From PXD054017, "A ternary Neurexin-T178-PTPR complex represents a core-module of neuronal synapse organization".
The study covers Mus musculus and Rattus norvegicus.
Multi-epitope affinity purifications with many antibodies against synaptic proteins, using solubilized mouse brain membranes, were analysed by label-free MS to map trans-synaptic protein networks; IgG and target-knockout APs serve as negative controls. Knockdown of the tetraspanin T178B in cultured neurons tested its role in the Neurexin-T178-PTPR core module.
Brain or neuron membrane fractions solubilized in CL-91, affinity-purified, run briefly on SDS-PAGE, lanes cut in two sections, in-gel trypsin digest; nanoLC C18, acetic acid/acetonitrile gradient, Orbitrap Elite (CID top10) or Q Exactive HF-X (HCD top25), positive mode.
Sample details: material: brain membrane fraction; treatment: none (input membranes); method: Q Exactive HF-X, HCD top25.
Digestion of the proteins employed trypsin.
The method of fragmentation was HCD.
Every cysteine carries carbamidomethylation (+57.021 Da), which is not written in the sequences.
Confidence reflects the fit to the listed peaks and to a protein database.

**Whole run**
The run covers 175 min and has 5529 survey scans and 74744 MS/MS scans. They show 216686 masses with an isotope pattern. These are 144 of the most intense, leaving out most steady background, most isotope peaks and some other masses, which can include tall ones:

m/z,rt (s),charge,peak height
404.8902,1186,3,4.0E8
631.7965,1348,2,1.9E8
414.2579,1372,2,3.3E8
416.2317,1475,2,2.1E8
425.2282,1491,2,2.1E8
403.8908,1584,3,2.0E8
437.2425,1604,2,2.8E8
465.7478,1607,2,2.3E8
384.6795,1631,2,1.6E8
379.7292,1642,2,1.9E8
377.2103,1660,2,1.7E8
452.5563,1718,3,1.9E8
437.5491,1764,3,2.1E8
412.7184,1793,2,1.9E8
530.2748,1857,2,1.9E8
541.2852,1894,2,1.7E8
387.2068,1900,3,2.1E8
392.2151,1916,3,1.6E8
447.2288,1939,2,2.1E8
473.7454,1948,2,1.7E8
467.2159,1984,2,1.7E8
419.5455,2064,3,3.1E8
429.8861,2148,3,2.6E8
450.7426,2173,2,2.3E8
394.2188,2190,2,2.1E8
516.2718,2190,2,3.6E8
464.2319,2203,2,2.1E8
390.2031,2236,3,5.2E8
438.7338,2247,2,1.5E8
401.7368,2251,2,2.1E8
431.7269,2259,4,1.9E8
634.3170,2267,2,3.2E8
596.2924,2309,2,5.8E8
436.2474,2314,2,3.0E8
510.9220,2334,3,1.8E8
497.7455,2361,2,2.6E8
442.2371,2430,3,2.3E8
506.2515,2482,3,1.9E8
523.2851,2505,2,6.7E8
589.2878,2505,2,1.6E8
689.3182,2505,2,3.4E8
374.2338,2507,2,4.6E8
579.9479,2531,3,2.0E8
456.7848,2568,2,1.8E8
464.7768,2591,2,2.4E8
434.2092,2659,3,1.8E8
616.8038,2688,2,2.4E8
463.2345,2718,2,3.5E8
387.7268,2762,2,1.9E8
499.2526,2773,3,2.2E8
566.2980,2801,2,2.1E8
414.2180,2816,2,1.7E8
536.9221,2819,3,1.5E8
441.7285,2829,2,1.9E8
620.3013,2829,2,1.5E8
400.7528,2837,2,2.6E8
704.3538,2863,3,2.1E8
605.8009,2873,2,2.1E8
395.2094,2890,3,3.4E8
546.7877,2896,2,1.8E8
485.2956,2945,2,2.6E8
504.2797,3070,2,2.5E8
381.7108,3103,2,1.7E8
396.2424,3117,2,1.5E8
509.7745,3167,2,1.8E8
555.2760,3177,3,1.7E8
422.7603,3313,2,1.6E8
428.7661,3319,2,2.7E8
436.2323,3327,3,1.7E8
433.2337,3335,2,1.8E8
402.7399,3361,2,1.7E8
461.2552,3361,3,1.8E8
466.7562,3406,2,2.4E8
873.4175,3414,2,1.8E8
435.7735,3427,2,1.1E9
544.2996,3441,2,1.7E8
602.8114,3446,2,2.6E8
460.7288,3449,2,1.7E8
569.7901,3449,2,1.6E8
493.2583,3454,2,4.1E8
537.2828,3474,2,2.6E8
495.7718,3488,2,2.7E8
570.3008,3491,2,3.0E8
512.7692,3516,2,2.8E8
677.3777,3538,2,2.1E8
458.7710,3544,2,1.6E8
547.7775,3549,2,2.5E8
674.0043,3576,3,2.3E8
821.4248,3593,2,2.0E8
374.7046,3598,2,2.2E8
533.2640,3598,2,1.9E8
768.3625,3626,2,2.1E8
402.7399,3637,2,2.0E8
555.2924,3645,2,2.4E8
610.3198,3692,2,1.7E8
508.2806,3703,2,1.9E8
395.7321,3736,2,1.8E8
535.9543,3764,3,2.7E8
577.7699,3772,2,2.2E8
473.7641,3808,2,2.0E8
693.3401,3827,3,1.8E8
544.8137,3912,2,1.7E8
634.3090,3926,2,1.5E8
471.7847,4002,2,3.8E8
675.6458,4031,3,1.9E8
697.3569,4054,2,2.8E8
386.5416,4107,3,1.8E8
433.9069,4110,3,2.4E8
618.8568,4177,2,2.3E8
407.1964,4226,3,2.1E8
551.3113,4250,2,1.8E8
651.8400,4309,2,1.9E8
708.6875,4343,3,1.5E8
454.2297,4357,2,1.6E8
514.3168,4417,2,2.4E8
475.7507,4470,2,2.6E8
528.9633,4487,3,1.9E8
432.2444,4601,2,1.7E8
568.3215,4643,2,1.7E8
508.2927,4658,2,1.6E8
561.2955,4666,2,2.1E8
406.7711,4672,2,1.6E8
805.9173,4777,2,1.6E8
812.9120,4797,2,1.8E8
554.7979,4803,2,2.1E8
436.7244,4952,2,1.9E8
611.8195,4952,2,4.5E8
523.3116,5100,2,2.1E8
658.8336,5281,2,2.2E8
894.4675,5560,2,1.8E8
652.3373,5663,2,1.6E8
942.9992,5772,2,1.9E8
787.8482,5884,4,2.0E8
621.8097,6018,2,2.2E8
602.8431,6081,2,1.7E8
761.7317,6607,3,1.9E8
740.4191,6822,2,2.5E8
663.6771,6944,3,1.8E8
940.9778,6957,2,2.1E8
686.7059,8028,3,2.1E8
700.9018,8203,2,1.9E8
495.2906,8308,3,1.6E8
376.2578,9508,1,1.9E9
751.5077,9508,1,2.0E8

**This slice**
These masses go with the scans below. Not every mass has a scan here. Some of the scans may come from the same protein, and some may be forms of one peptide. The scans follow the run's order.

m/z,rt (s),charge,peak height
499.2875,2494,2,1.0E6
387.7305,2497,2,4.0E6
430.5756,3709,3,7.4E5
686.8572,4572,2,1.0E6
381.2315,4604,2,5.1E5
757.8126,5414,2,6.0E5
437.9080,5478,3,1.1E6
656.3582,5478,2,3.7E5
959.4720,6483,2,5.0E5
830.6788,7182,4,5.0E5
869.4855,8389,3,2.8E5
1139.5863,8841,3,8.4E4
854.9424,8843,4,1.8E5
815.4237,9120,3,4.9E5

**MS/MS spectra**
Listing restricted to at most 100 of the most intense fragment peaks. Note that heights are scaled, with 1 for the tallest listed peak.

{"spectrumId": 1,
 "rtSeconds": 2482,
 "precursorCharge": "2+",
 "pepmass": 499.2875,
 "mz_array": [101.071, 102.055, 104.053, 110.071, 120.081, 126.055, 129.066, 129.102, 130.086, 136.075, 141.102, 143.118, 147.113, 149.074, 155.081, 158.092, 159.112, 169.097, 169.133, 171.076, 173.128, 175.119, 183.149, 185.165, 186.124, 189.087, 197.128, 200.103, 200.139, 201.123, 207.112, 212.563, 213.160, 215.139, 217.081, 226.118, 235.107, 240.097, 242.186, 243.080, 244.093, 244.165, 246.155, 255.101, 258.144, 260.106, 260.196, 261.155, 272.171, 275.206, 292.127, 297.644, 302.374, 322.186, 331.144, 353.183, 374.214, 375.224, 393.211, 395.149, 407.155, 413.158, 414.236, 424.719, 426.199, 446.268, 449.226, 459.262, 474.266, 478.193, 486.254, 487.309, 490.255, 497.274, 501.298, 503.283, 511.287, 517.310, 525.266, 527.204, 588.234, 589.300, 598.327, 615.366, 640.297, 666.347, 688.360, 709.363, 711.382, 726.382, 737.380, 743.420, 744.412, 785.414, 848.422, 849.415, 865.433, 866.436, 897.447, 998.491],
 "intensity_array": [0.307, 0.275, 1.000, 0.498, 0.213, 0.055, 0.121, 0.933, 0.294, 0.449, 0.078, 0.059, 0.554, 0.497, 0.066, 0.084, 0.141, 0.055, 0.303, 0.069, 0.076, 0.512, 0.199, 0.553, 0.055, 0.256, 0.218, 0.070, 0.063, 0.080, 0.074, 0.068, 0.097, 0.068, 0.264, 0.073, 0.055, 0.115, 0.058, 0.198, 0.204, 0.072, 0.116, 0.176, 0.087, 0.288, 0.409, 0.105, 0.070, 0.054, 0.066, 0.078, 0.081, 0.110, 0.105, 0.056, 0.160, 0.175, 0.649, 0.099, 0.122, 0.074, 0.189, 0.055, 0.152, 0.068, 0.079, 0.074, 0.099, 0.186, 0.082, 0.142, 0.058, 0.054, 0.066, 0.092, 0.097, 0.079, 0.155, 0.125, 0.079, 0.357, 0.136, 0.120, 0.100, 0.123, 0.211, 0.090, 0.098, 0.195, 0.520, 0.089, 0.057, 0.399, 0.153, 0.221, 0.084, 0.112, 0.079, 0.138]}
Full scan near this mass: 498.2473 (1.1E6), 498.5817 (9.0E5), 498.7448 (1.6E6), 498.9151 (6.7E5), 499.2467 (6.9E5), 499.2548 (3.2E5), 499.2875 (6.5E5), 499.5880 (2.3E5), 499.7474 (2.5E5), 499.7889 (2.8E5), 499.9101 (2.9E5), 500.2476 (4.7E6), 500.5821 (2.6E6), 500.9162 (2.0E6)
Peak annotations:
  129.102 y1-H2O
  130.086 y1-NH3
  147.113 y1
  185.165 a2
  213.160 b2
  261.155 y2
  393.211 y7++
  474.266 y4
  688.360 y6
  785.414 y7
Peptide: LVPVDNVNK
Posterior probability: 0.99
Could also be: none found
Protein: Plexin-A3 (Plxna3, P70208)

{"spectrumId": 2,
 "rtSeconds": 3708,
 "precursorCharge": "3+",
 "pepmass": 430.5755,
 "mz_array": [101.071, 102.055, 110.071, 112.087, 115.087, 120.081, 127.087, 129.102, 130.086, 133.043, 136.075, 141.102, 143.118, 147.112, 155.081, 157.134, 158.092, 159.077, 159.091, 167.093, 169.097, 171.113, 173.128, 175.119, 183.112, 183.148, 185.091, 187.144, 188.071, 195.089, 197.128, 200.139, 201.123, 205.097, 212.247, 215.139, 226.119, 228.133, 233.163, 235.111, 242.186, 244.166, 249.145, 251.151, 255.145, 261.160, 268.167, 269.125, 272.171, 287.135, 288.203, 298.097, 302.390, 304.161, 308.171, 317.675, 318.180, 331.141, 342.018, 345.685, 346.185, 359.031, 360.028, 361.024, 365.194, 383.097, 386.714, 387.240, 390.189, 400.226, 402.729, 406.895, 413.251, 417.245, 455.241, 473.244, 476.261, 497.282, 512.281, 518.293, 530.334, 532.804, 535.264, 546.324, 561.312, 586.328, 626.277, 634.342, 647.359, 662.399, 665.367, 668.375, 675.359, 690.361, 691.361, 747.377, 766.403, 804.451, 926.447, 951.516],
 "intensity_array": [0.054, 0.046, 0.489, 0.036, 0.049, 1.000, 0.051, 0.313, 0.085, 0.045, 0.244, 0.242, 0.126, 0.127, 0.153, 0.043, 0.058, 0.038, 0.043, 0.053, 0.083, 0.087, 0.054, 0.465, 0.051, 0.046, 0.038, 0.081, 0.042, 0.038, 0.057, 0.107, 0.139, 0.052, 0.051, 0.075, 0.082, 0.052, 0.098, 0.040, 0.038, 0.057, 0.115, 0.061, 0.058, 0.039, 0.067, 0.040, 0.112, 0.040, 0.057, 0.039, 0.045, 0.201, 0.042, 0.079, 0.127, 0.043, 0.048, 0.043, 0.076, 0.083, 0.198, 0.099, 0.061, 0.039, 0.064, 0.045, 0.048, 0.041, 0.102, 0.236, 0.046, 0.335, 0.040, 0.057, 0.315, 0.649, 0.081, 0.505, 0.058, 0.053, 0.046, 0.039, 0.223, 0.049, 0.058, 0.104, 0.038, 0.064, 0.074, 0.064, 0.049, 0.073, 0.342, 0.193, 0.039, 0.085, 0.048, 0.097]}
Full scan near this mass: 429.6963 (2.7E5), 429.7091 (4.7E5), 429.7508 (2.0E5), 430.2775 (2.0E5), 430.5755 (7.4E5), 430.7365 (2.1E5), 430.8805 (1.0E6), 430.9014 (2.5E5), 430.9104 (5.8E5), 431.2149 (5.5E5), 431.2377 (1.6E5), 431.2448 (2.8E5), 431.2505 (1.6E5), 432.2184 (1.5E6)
Peak annotations:
  101.071 Imm-Q
  110.071 Imm-H
  112.087 Imm-R-NH3
  120.081 Imm-F
  127.087 int PG-CO
  141.102 a2
  143.118 int GI-CO
  155.081 int PG
  158.092 y1-NH3
  167.093 int GH-CO
  169.097 b2
  171.113 int GI
  175.119 y1
  195.089 int GH
  226.119 b3
  233.163 int IF-CO
  249.145 y4++
  255.145 y2-NH3
  261.160 int IF
  268.167 int PGI
  272.171 y2
  308.171 int LGH
  317.675 y5++
  318.180 int GIF
  346.185 y6++
  400.226 y3
  402.729 y7++
  406.895 y11+++
  455.241 int FLGH
  476.261 y8++
  497.282 y4
  532.804 y9++
  561.312 y10++
  634.342 y5
  691.361 y6
  804.451 y7
  951.516 y8
Peptide: APGIFLGHPQPR
Posterior probability: 0.99
Could also be: none found
Protein: Plexin-A3 (Plxna3, P70208)

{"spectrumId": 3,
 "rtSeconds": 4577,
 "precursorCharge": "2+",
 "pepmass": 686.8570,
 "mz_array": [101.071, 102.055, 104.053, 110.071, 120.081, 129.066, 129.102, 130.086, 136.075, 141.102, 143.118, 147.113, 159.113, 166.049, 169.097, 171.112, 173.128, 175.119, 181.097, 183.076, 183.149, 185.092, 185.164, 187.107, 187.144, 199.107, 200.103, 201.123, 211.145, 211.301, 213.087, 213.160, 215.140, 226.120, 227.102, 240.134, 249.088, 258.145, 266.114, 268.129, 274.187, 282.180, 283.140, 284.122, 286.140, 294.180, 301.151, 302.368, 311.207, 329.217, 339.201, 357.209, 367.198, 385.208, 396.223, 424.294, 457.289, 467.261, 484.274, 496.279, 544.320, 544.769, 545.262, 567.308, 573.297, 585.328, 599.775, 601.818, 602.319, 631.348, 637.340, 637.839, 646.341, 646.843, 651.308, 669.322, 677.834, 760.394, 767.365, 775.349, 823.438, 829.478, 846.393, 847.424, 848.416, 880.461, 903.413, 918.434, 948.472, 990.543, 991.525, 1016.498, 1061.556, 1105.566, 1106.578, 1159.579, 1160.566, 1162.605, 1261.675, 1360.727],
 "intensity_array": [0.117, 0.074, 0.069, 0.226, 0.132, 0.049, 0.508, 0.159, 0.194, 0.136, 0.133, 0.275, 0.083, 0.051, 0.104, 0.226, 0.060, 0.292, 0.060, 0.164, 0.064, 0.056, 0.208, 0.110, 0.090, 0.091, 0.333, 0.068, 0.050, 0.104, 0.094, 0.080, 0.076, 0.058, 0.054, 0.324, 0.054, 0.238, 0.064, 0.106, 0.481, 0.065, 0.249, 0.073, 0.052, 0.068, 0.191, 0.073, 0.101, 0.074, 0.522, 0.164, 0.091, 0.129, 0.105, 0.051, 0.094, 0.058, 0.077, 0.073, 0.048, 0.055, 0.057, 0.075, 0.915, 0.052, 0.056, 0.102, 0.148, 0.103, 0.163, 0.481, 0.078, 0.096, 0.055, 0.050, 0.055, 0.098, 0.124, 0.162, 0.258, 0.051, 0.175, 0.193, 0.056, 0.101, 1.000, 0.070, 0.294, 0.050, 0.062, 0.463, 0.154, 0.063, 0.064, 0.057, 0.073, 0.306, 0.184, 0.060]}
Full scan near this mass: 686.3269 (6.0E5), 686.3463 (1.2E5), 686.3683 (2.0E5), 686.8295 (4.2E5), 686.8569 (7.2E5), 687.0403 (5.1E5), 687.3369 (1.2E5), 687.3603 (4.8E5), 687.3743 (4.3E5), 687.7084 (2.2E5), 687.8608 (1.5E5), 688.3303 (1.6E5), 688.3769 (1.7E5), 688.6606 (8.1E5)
Peak annotations:
  143.118 a2
  171.112 b2
  175.119 y1
  240.134 b3-H2O
  258.145 b3
  274.187 y2
  329.217 a4
  339.201 b4-H2O
  357.209 b4
  573.297 y5
  775.349 y7
  846.393 y8
  903.413 y9
  1016.498 y10
Peptide: GLSVLGASDPSDVR
Posterior probability: 0.99
Could also be: none found
Protein: Pleckstrin homology domain containing, family A member 5 (Plekha5, E9Q6H8)

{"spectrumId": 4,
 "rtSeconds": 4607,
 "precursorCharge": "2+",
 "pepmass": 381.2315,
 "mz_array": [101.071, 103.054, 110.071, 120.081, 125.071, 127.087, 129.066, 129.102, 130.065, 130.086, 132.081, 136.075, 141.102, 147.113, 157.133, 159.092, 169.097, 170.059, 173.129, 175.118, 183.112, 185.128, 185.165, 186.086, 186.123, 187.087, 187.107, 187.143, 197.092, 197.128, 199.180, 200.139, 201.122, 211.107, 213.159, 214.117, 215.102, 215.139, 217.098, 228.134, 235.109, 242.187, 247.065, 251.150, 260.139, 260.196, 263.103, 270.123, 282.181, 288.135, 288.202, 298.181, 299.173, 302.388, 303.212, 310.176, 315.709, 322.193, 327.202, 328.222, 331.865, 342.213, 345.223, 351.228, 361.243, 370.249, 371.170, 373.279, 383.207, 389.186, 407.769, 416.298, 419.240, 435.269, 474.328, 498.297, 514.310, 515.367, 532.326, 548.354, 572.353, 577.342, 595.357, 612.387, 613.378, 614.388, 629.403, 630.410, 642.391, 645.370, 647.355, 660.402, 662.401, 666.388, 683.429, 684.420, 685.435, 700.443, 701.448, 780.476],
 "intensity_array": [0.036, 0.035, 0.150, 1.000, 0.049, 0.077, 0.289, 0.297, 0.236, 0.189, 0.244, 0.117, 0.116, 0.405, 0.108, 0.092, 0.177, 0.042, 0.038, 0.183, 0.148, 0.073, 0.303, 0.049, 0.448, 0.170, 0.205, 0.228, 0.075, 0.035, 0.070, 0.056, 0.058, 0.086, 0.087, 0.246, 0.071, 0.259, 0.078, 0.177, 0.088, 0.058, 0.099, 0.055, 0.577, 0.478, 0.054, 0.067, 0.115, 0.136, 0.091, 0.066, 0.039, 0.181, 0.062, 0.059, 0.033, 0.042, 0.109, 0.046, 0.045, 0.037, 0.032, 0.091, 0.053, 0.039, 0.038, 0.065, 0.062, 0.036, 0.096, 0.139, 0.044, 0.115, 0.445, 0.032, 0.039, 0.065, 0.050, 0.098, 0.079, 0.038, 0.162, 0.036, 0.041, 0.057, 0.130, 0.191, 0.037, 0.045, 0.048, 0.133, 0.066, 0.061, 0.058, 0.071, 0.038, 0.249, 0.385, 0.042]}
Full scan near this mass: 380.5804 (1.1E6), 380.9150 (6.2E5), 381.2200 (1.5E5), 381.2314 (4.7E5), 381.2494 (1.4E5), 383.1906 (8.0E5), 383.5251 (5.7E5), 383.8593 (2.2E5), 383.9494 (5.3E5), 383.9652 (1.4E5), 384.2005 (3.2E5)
Peak annotations: no ion series assigned
Peptide: not identified
Seems to contain ions of: LNVLANVIRK [z=3] - y1 147.113, b2 228.134, y2 303.212, b3 327.202, y3 416.298, y4 515.367, y5 629.403, y6 700.443

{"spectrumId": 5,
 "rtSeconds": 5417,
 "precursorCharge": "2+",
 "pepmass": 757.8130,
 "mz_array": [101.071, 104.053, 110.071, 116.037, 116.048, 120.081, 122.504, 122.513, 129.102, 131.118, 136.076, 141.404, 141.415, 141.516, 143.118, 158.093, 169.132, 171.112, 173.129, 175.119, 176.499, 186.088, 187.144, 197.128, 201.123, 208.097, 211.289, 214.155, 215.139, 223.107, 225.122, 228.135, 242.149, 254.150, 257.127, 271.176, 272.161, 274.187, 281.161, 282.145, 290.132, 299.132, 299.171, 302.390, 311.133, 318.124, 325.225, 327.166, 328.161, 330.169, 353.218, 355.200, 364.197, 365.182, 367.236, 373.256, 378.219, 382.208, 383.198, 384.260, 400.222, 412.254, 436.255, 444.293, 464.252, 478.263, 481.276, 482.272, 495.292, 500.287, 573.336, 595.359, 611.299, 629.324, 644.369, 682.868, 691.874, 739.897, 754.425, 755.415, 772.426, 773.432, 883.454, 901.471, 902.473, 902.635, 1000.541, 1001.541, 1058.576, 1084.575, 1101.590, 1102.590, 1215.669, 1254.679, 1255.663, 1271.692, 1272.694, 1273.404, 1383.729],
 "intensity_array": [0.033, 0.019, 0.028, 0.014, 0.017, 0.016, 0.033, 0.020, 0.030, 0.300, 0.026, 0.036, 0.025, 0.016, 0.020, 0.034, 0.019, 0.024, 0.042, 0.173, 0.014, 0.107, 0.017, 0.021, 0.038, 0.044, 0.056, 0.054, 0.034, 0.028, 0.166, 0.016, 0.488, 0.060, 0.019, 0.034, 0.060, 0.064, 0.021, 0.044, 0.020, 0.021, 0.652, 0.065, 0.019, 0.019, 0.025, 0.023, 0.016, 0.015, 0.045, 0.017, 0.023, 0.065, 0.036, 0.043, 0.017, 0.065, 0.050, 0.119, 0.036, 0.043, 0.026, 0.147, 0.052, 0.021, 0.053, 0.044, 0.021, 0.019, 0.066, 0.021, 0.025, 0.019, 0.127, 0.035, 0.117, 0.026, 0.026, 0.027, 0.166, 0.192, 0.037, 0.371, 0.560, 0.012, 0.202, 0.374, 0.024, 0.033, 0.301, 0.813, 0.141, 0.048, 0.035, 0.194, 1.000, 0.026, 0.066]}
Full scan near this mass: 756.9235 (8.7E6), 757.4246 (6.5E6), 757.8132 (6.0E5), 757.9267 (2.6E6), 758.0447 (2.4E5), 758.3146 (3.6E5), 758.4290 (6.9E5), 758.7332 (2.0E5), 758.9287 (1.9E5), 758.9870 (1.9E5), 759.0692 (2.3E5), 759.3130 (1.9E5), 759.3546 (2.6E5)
Peak annotations: no ion series assigned
Peptide: unknown
Seems to contain ions of: IQGLTVEQAEAVVR [z=2] - y1 175.119, b2 242.149, y2 274.187, b3 299.171, y3 373.256, b4 412.254, y4 444.293, y5 573.336, y6 644.369, y7 772.426, y8 901.471, y9 1000.541, y10 1101.590, y12 1271.692

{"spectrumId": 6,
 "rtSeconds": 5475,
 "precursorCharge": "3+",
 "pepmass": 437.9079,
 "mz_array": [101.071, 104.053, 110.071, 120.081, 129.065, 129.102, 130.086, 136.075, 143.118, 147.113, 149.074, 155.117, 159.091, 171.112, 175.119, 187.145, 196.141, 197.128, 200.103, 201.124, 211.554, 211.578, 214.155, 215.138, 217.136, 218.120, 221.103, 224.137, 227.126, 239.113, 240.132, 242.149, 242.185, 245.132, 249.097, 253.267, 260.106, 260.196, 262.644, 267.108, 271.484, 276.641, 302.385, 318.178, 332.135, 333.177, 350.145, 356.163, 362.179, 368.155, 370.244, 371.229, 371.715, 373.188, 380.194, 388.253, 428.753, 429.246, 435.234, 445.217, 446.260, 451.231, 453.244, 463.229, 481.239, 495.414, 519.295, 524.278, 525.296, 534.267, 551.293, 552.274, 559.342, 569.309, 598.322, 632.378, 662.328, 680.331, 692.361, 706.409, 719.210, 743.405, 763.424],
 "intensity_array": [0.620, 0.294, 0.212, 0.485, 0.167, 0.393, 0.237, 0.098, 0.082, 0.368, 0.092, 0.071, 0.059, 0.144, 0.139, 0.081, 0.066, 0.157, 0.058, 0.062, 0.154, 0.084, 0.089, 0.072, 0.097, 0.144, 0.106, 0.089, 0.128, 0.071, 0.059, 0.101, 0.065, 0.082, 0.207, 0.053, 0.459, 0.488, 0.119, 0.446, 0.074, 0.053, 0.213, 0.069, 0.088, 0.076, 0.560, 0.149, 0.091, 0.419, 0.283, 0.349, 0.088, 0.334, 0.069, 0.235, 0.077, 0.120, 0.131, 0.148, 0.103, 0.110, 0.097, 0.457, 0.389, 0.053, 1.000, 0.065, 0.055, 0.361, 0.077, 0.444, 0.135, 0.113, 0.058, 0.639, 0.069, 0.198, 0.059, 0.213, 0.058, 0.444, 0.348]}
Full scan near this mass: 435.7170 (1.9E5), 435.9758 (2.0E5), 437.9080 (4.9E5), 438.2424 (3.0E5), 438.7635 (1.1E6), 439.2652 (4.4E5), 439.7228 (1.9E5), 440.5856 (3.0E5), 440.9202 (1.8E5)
Peak annotations:
  101.071 Imm-Q
  104.053 Imm-M
  110.071 Imm-H
  129.102 y1-H2O
  130.086 y1-NH3
  147.113 y1
  187.145 int TL-CO
  197.128 int TL-H2O
  200.103 int AQ
  214.155 int QL-CO
  215.138 int TL
  217.136 int LM-CO
  239.113 a2
  242.149 int QL
  242.185 y2-H2O
  245.132 int LM
  249.097 b2-H2O
  260.106 int MQ
  260.196 y2
  267.108 b2
  276.641 b5++
  350.145 b3-H2O
  368.155 b3
  370.244 y3-H2O
  371.229 y3-NH3
  373.188 int QLM
  388.253 y3
  453.244 a4
  463.229 b4-H2O
  481.239 b4
  519.295 y4
  524.278 a5
  534.267 b5-H2O
  552.274 b5
  632.378 y5
  662.328 b6-H2O
  680.331 b6
  743.405 y6-NH3
Peptide: EHTLAQLMQLK
Posterior probability: 0.99
Could also be: none found
Protein: Pleckstrin homology domain containing, family A member 5 (Plekha5, E9Q6H8)
Probable co-eluting peptide: LGFLLGEK [z=2] - b2 171.112, b3 318.178, y3 333.177, y4 446.260, y5 559.342, y6 706.409, y7 763.424

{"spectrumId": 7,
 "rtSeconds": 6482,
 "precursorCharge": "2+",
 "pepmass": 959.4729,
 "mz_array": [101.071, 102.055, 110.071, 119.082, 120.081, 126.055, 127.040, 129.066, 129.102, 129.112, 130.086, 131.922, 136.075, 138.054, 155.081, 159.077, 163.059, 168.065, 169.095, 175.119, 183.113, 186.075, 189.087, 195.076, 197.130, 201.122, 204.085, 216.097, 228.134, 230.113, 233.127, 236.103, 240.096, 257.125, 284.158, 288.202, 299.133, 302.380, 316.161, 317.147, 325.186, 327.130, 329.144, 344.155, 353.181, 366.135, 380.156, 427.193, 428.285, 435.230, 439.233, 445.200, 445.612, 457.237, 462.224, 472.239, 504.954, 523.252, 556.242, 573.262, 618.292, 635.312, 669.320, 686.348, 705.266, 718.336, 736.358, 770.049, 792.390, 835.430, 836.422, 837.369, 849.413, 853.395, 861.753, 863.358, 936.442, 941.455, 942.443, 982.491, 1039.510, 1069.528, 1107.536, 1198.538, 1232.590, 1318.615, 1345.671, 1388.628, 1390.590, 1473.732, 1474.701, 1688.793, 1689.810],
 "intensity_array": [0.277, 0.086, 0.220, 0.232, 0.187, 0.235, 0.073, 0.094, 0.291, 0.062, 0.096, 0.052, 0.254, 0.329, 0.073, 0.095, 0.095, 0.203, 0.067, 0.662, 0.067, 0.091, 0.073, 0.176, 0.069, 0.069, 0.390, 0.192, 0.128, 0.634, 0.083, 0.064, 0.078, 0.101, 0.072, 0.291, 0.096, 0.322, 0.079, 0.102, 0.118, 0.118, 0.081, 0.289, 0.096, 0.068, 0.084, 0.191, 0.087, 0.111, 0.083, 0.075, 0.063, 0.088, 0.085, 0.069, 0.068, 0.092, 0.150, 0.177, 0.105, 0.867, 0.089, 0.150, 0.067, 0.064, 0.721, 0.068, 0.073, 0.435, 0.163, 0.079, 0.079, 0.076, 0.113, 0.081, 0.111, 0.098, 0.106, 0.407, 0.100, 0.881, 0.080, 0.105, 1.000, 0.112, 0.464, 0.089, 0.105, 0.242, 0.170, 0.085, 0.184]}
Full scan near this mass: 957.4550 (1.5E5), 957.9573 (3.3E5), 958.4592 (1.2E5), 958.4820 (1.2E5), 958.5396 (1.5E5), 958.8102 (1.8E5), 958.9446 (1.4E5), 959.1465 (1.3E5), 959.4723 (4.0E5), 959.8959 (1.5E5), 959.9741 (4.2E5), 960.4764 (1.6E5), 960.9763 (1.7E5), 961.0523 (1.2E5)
Peak annotations:
  101.071 Imm-Q
  120.081 Imm-F
  129.112 Imm-R
  136.075 Imm-Y
  175.119 y1
  183.113 int VT-H2O
  201.122 int VT
  216.097 int QS
  230.113 b2
  257.125 int QQ
  299.133 b3-H2O
  317.147 b3
  344.155 int QSQ
  427.193 b4-H2O
  445.200 b4
  457.237 int SQQL
  556.242 b5-NH3
  573.262 b5
  618.292 y5-NH3
  635.312 y5
  669.320 b6-NH3
  686.348 b6
  718.336 y6-H2O
  736.358 y6
  792.390 y13-H2O++
  835.430 y7
  836.422 y7 isotope
  849.413 b7
  936.442 b8
  982.491 y8
  1069.528 y9
  1232.590 y10
  1345.671 y11
  1473.732 y12
  1688.793 y14
Peptide: TQSQQLYSFVTPTFDR
Posterior probability: 0.99
Could also be: none found
Protein: Plexin-A3 (Plxna3, P70208)

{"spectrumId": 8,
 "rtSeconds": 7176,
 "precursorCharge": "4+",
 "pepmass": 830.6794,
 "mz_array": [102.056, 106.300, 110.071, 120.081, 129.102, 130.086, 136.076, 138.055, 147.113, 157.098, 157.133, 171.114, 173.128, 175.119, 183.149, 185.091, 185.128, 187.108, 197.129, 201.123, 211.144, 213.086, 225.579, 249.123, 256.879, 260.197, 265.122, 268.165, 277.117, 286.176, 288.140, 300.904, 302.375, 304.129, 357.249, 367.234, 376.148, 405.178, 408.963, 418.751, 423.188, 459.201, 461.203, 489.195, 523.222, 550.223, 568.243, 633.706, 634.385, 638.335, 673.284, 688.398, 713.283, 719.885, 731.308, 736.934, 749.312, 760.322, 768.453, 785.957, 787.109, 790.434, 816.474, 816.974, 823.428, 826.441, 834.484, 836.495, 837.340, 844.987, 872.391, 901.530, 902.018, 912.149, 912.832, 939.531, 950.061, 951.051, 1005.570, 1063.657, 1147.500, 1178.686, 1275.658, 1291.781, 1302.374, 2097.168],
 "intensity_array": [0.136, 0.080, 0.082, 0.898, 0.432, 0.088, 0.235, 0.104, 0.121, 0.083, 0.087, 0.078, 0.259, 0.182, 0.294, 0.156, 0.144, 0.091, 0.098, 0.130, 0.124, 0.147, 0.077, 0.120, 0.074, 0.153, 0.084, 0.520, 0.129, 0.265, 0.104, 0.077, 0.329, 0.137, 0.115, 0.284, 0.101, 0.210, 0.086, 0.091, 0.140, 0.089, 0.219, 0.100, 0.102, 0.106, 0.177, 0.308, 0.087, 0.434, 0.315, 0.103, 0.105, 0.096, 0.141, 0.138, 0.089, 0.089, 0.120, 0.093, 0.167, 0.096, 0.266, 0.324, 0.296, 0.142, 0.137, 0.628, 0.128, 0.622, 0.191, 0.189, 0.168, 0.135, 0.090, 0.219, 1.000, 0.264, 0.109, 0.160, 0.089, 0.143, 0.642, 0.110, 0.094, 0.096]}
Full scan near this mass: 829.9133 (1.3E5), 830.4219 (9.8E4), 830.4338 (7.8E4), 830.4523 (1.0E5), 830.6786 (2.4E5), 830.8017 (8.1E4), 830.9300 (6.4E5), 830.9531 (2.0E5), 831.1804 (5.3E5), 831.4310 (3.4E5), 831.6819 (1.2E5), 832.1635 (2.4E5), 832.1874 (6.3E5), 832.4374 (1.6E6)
Peak annotations:
  102.056 Imm-E
  110.071 Imm-H
  120.081 Imm-F
  129.102 y1-H2O
  130.086 y1-NH3
  136.076 Imm-Y
  147.113 y1
  260.197 y2
  268.165 int PLG
  304.129 b3-H2O
  376.148 int YPD
  405.178 b4-H2O
  418.751 y8++
  423.188 b4
  461.203 int PSFE
  568.243 b5-H2O
  633.706 y19+++
  673.284 int PDPSFE
  731.308 b6-H2O
  749.312 b6
  787.109 y23+++
  816.474 y16++
  816.974 y16++ isotope
  836.495 y8
  844.987 y17++
  901.530 y18++
  902.018 y18++ isotope
  912.149 y26+++
  950.061 y19++
  1005.570 y20-H2O++
  1063.657 y10
  1178.686 y11
  1291.781 y12
Peptide: SSFTYYPDPSFEPLGPSGVLDVKPGSHVVLK
Posterior probability: 0.90
Could also be: none found
Protein: Plexin-A3 (Plxna3, P70208)

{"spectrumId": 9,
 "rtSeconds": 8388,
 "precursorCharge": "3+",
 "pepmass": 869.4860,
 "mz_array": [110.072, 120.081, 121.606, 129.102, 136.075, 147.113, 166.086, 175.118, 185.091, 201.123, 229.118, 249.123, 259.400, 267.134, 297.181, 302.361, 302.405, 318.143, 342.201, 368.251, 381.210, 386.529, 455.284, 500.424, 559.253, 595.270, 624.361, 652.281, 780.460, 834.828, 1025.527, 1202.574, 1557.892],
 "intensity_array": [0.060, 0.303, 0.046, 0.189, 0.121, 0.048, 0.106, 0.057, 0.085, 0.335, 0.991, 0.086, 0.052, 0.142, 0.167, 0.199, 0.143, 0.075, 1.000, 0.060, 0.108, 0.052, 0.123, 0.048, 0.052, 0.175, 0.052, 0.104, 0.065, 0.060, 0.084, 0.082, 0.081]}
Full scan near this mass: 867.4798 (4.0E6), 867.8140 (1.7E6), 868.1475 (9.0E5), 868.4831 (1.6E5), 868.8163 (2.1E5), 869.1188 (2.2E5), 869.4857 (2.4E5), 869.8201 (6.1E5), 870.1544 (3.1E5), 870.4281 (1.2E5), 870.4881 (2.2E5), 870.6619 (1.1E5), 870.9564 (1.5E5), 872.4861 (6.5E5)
Peak annotations: no ion series assigned
Peptide: unassigned

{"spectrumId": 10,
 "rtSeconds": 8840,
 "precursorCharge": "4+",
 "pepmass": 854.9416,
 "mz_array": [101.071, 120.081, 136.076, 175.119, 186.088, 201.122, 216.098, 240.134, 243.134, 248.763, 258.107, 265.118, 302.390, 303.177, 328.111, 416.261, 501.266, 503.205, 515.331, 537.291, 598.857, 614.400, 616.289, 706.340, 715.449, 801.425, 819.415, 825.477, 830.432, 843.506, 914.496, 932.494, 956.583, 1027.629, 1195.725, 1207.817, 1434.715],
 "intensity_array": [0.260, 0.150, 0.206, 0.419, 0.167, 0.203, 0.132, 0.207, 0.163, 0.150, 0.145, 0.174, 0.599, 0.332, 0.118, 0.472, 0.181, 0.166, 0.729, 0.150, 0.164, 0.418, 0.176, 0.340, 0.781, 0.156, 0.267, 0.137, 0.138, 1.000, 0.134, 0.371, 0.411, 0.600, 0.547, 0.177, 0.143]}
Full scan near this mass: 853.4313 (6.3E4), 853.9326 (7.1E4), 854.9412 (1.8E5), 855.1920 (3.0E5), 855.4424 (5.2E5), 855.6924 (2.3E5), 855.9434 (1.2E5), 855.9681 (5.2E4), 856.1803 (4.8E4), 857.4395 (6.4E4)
Peak annotations:
  101.071 Imm-Q
  136.076 Imm-Y
  175.119 y1
  186.088 int NA
  201.122 int LS
  216.098 int SQ
  240.134 int PAA
  243.134 int LE
  258.107 int EQ
  265.118 b2
  303.177 y2
  416.261 y3
  515.331 y4
  614.400 y5
  706.340 b6
  715.449 y6
  801.425 b7-H2O
  819.415 b7
  843.506 y7
  914.496 b8-H2O
  932.494 b8
  956.583 y8
  1027.629 y9
  1195.725 y11
  1434.715 b13
Peptide: YTLEQALLSASQEIEMNADNPAAIQTVVLQR
Posterior probability: 0.99
Could also be: none found
Protein: Pleckstrin homology domain containing, family A member 5 (Plekha5, E9Q6H8)

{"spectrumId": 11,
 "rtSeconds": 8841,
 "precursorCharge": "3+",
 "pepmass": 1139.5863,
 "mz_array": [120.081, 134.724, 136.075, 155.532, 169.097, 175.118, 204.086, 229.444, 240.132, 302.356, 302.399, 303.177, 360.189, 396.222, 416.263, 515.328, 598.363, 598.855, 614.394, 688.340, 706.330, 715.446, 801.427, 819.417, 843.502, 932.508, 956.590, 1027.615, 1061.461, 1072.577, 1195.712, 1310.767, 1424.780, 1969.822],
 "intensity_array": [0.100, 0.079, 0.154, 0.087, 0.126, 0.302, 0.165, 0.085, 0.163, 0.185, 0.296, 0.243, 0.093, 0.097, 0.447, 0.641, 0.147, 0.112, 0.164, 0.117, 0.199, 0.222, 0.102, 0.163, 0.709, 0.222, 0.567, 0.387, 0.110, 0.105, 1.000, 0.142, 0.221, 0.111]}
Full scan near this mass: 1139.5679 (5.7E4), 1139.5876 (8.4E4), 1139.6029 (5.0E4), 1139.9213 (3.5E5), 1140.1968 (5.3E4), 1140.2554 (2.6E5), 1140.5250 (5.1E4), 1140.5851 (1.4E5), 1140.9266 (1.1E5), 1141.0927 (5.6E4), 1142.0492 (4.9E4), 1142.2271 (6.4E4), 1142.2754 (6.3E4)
Same neutral mass as scan 10, in a different charge state and at about the same time. The peaks in common include scan 10's y3, y4, y5, y6, y7, y8, y9 and y11.
Peak annotations:
  136.075 Imm-Y
  169.097 int PA
  175.118 y1
  240.132 int PAA
  303.177 y2
  360.189 b3-H2O
  416.263 y3
  515.328 y4
  598.363 y11++
  598.855 y11++ isotope
  614.394 y5
  688.340 b6-H2O
  706.330 b6
  715.446 y6
  801.427 b7-H2O
  819.417 b7
  843.502 y7
  932.508 b8
  956.590 y8
  1027.615 y9
  1072.577 b10-H2O
  1195.712 y11
  1424.780 y13
Peptide: YTLEQALLSASQEIEMNADNPAAIQTVVLQR
Posterior probability: 0.90
Could also be: none found
Protein: Pleckstrin homology domain containing, family A member 5 (Plekha5, E9Q6H8)

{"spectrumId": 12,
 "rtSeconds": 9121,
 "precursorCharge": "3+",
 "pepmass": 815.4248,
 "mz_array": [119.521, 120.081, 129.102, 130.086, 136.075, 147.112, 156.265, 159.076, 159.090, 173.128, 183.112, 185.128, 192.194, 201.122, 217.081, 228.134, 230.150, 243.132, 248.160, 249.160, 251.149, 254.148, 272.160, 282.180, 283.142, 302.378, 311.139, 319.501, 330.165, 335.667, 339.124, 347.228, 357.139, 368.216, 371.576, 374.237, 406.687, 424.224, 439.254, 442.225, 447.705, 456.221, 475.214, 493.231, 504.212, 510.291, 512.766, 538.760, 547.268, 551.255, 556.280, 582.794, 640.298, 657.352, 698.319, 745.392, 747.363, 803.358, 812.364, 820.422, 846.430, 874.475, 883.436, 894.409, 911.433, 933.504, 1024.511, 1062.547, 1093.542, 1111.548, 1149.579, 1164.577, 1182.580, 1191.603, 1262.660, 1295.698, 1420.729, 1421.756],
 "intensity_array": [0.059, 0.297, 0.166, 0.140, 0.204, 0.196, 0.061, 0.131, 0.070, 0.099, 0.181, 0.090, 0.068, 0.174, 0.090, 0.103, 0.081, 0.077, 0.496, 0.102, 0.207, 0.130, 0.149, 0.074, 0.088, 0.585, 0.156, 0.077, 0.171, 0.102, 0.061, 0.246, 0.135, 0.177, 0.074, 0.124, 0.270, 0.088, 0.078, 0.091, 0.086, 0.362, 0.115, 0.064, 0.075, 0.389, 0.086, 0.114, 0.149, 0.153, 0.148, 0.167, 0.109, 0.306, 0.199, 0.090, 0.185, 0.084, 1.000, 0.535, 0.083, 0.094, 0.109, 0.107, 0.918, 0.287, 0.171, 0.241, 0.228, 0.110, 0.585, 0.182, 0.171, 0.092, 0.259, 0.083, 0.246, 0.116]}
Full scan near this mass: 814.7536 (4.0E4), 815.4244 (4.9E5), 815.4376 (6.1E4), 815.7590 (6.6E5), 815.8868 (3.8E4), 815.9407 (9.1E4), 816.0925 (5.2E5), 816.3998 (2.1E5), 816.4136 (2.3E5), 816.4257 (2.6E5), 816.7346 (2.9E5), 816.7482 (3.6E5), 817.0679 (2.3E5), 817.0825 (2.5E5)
Peak annotations:
  120.081 Imm-F
  129.102 y1-H2O
  130.086 y1-NH3
  136.075 Imm-Y
  147.112 y1
  159.076 int SA
  173.128 int LS-CO
  183.112 int LS-H2O
  185.128 int AL
  201.122 int LS
  217.081 int SE
  230.150 y2-H2O
  243.132 int EL
  248.160 y2
  249.160 y2 isotope
  251.149 b2
  254.148 int LSA-H2O
  272.160 int LSA
  283.142 int YF-CO
  311.139 int YF
  330.165 int LSE
  347.228 y3
  406.687 b7++
  424.224 int LYF
  447.705 b8-NH3++
  456.221 b8++
  493.231 int SELY
  510.291 y4
  512.766 b9++
  547.268 b10-H2O++
  551.255 b5
  556.280 b10++
  582.794 b11-H2O++
  657.352 y5
  698.319 b6
  747.363 b14-H2O++
  812.364 b7
  820.422 y6
  883.436 a8
  894.409 b8-NH3
  911.433 b8
  933.504 y7
  1024.511 b9
  1062.547 y8
  1093.542 b10-H2O
  1111.548 b10
  1149.579 y9
  1164.577 b11-H2O
  1182.580 b11
  1262.660 y10
  1420.729 y12
  1421.756 y12 isotope
Peptide: LHANDFNVLSALSELYFYVTK
Posterior probability: 0.99
Could also be: none found
Protein: Plexin-A3 (Plxna3, P70208)

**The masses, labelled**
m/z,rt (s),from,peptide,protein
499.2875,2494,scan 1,LVPVDNVNK,Plxna3
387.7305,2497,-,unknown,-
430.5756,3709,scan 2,APGIFLGHPQPR,Plxna3
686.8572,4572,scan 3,GLSVLGASDPSDVR,Plekha5
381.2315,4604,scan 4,unknown,-
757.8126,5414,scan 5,unknown,-
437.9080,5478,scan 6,EHTLAQLMQLK,Plekha5
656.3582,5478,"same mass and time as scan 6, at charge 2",EHTLAQLMQLK,Plekha5
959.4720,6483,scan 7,TQSQQLYSFVTPTFDR,Plxna3
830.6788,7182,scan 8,SSFTYYPDPSFEPLGPSGVLDVKPGSHVVLK,Plxna3
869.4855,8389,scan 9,unknown,-
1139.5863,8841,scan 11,YTLEQALLSASQEIEMNADNPAAIQTVVLQR,Plekha5
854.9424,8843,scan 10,YTLEQALLSASQEIEMNADNPAAIQTVVLQR,Plekha5
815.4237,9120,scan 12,LHANDFNVLSALSELYFYVTK,Plxna3

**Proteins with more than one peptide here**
- Scans 1, 2, 7, 8 and 12: 5 peptides of Plexin-A3 (Plxna3, P70208). These scans cover residues 91-99, 925-940, 1082-1093, 1118-1148 and 1817-1837 of its 1872 residues.
- Scans 3, 6, 10 and 11: 3 peptides of Pleckstrin homology domain containing, family A member 5 (Plekha5, E9Q6H8). These scans cover residues 644-654, 767-797 and 1088-1101 of its 1269 residues.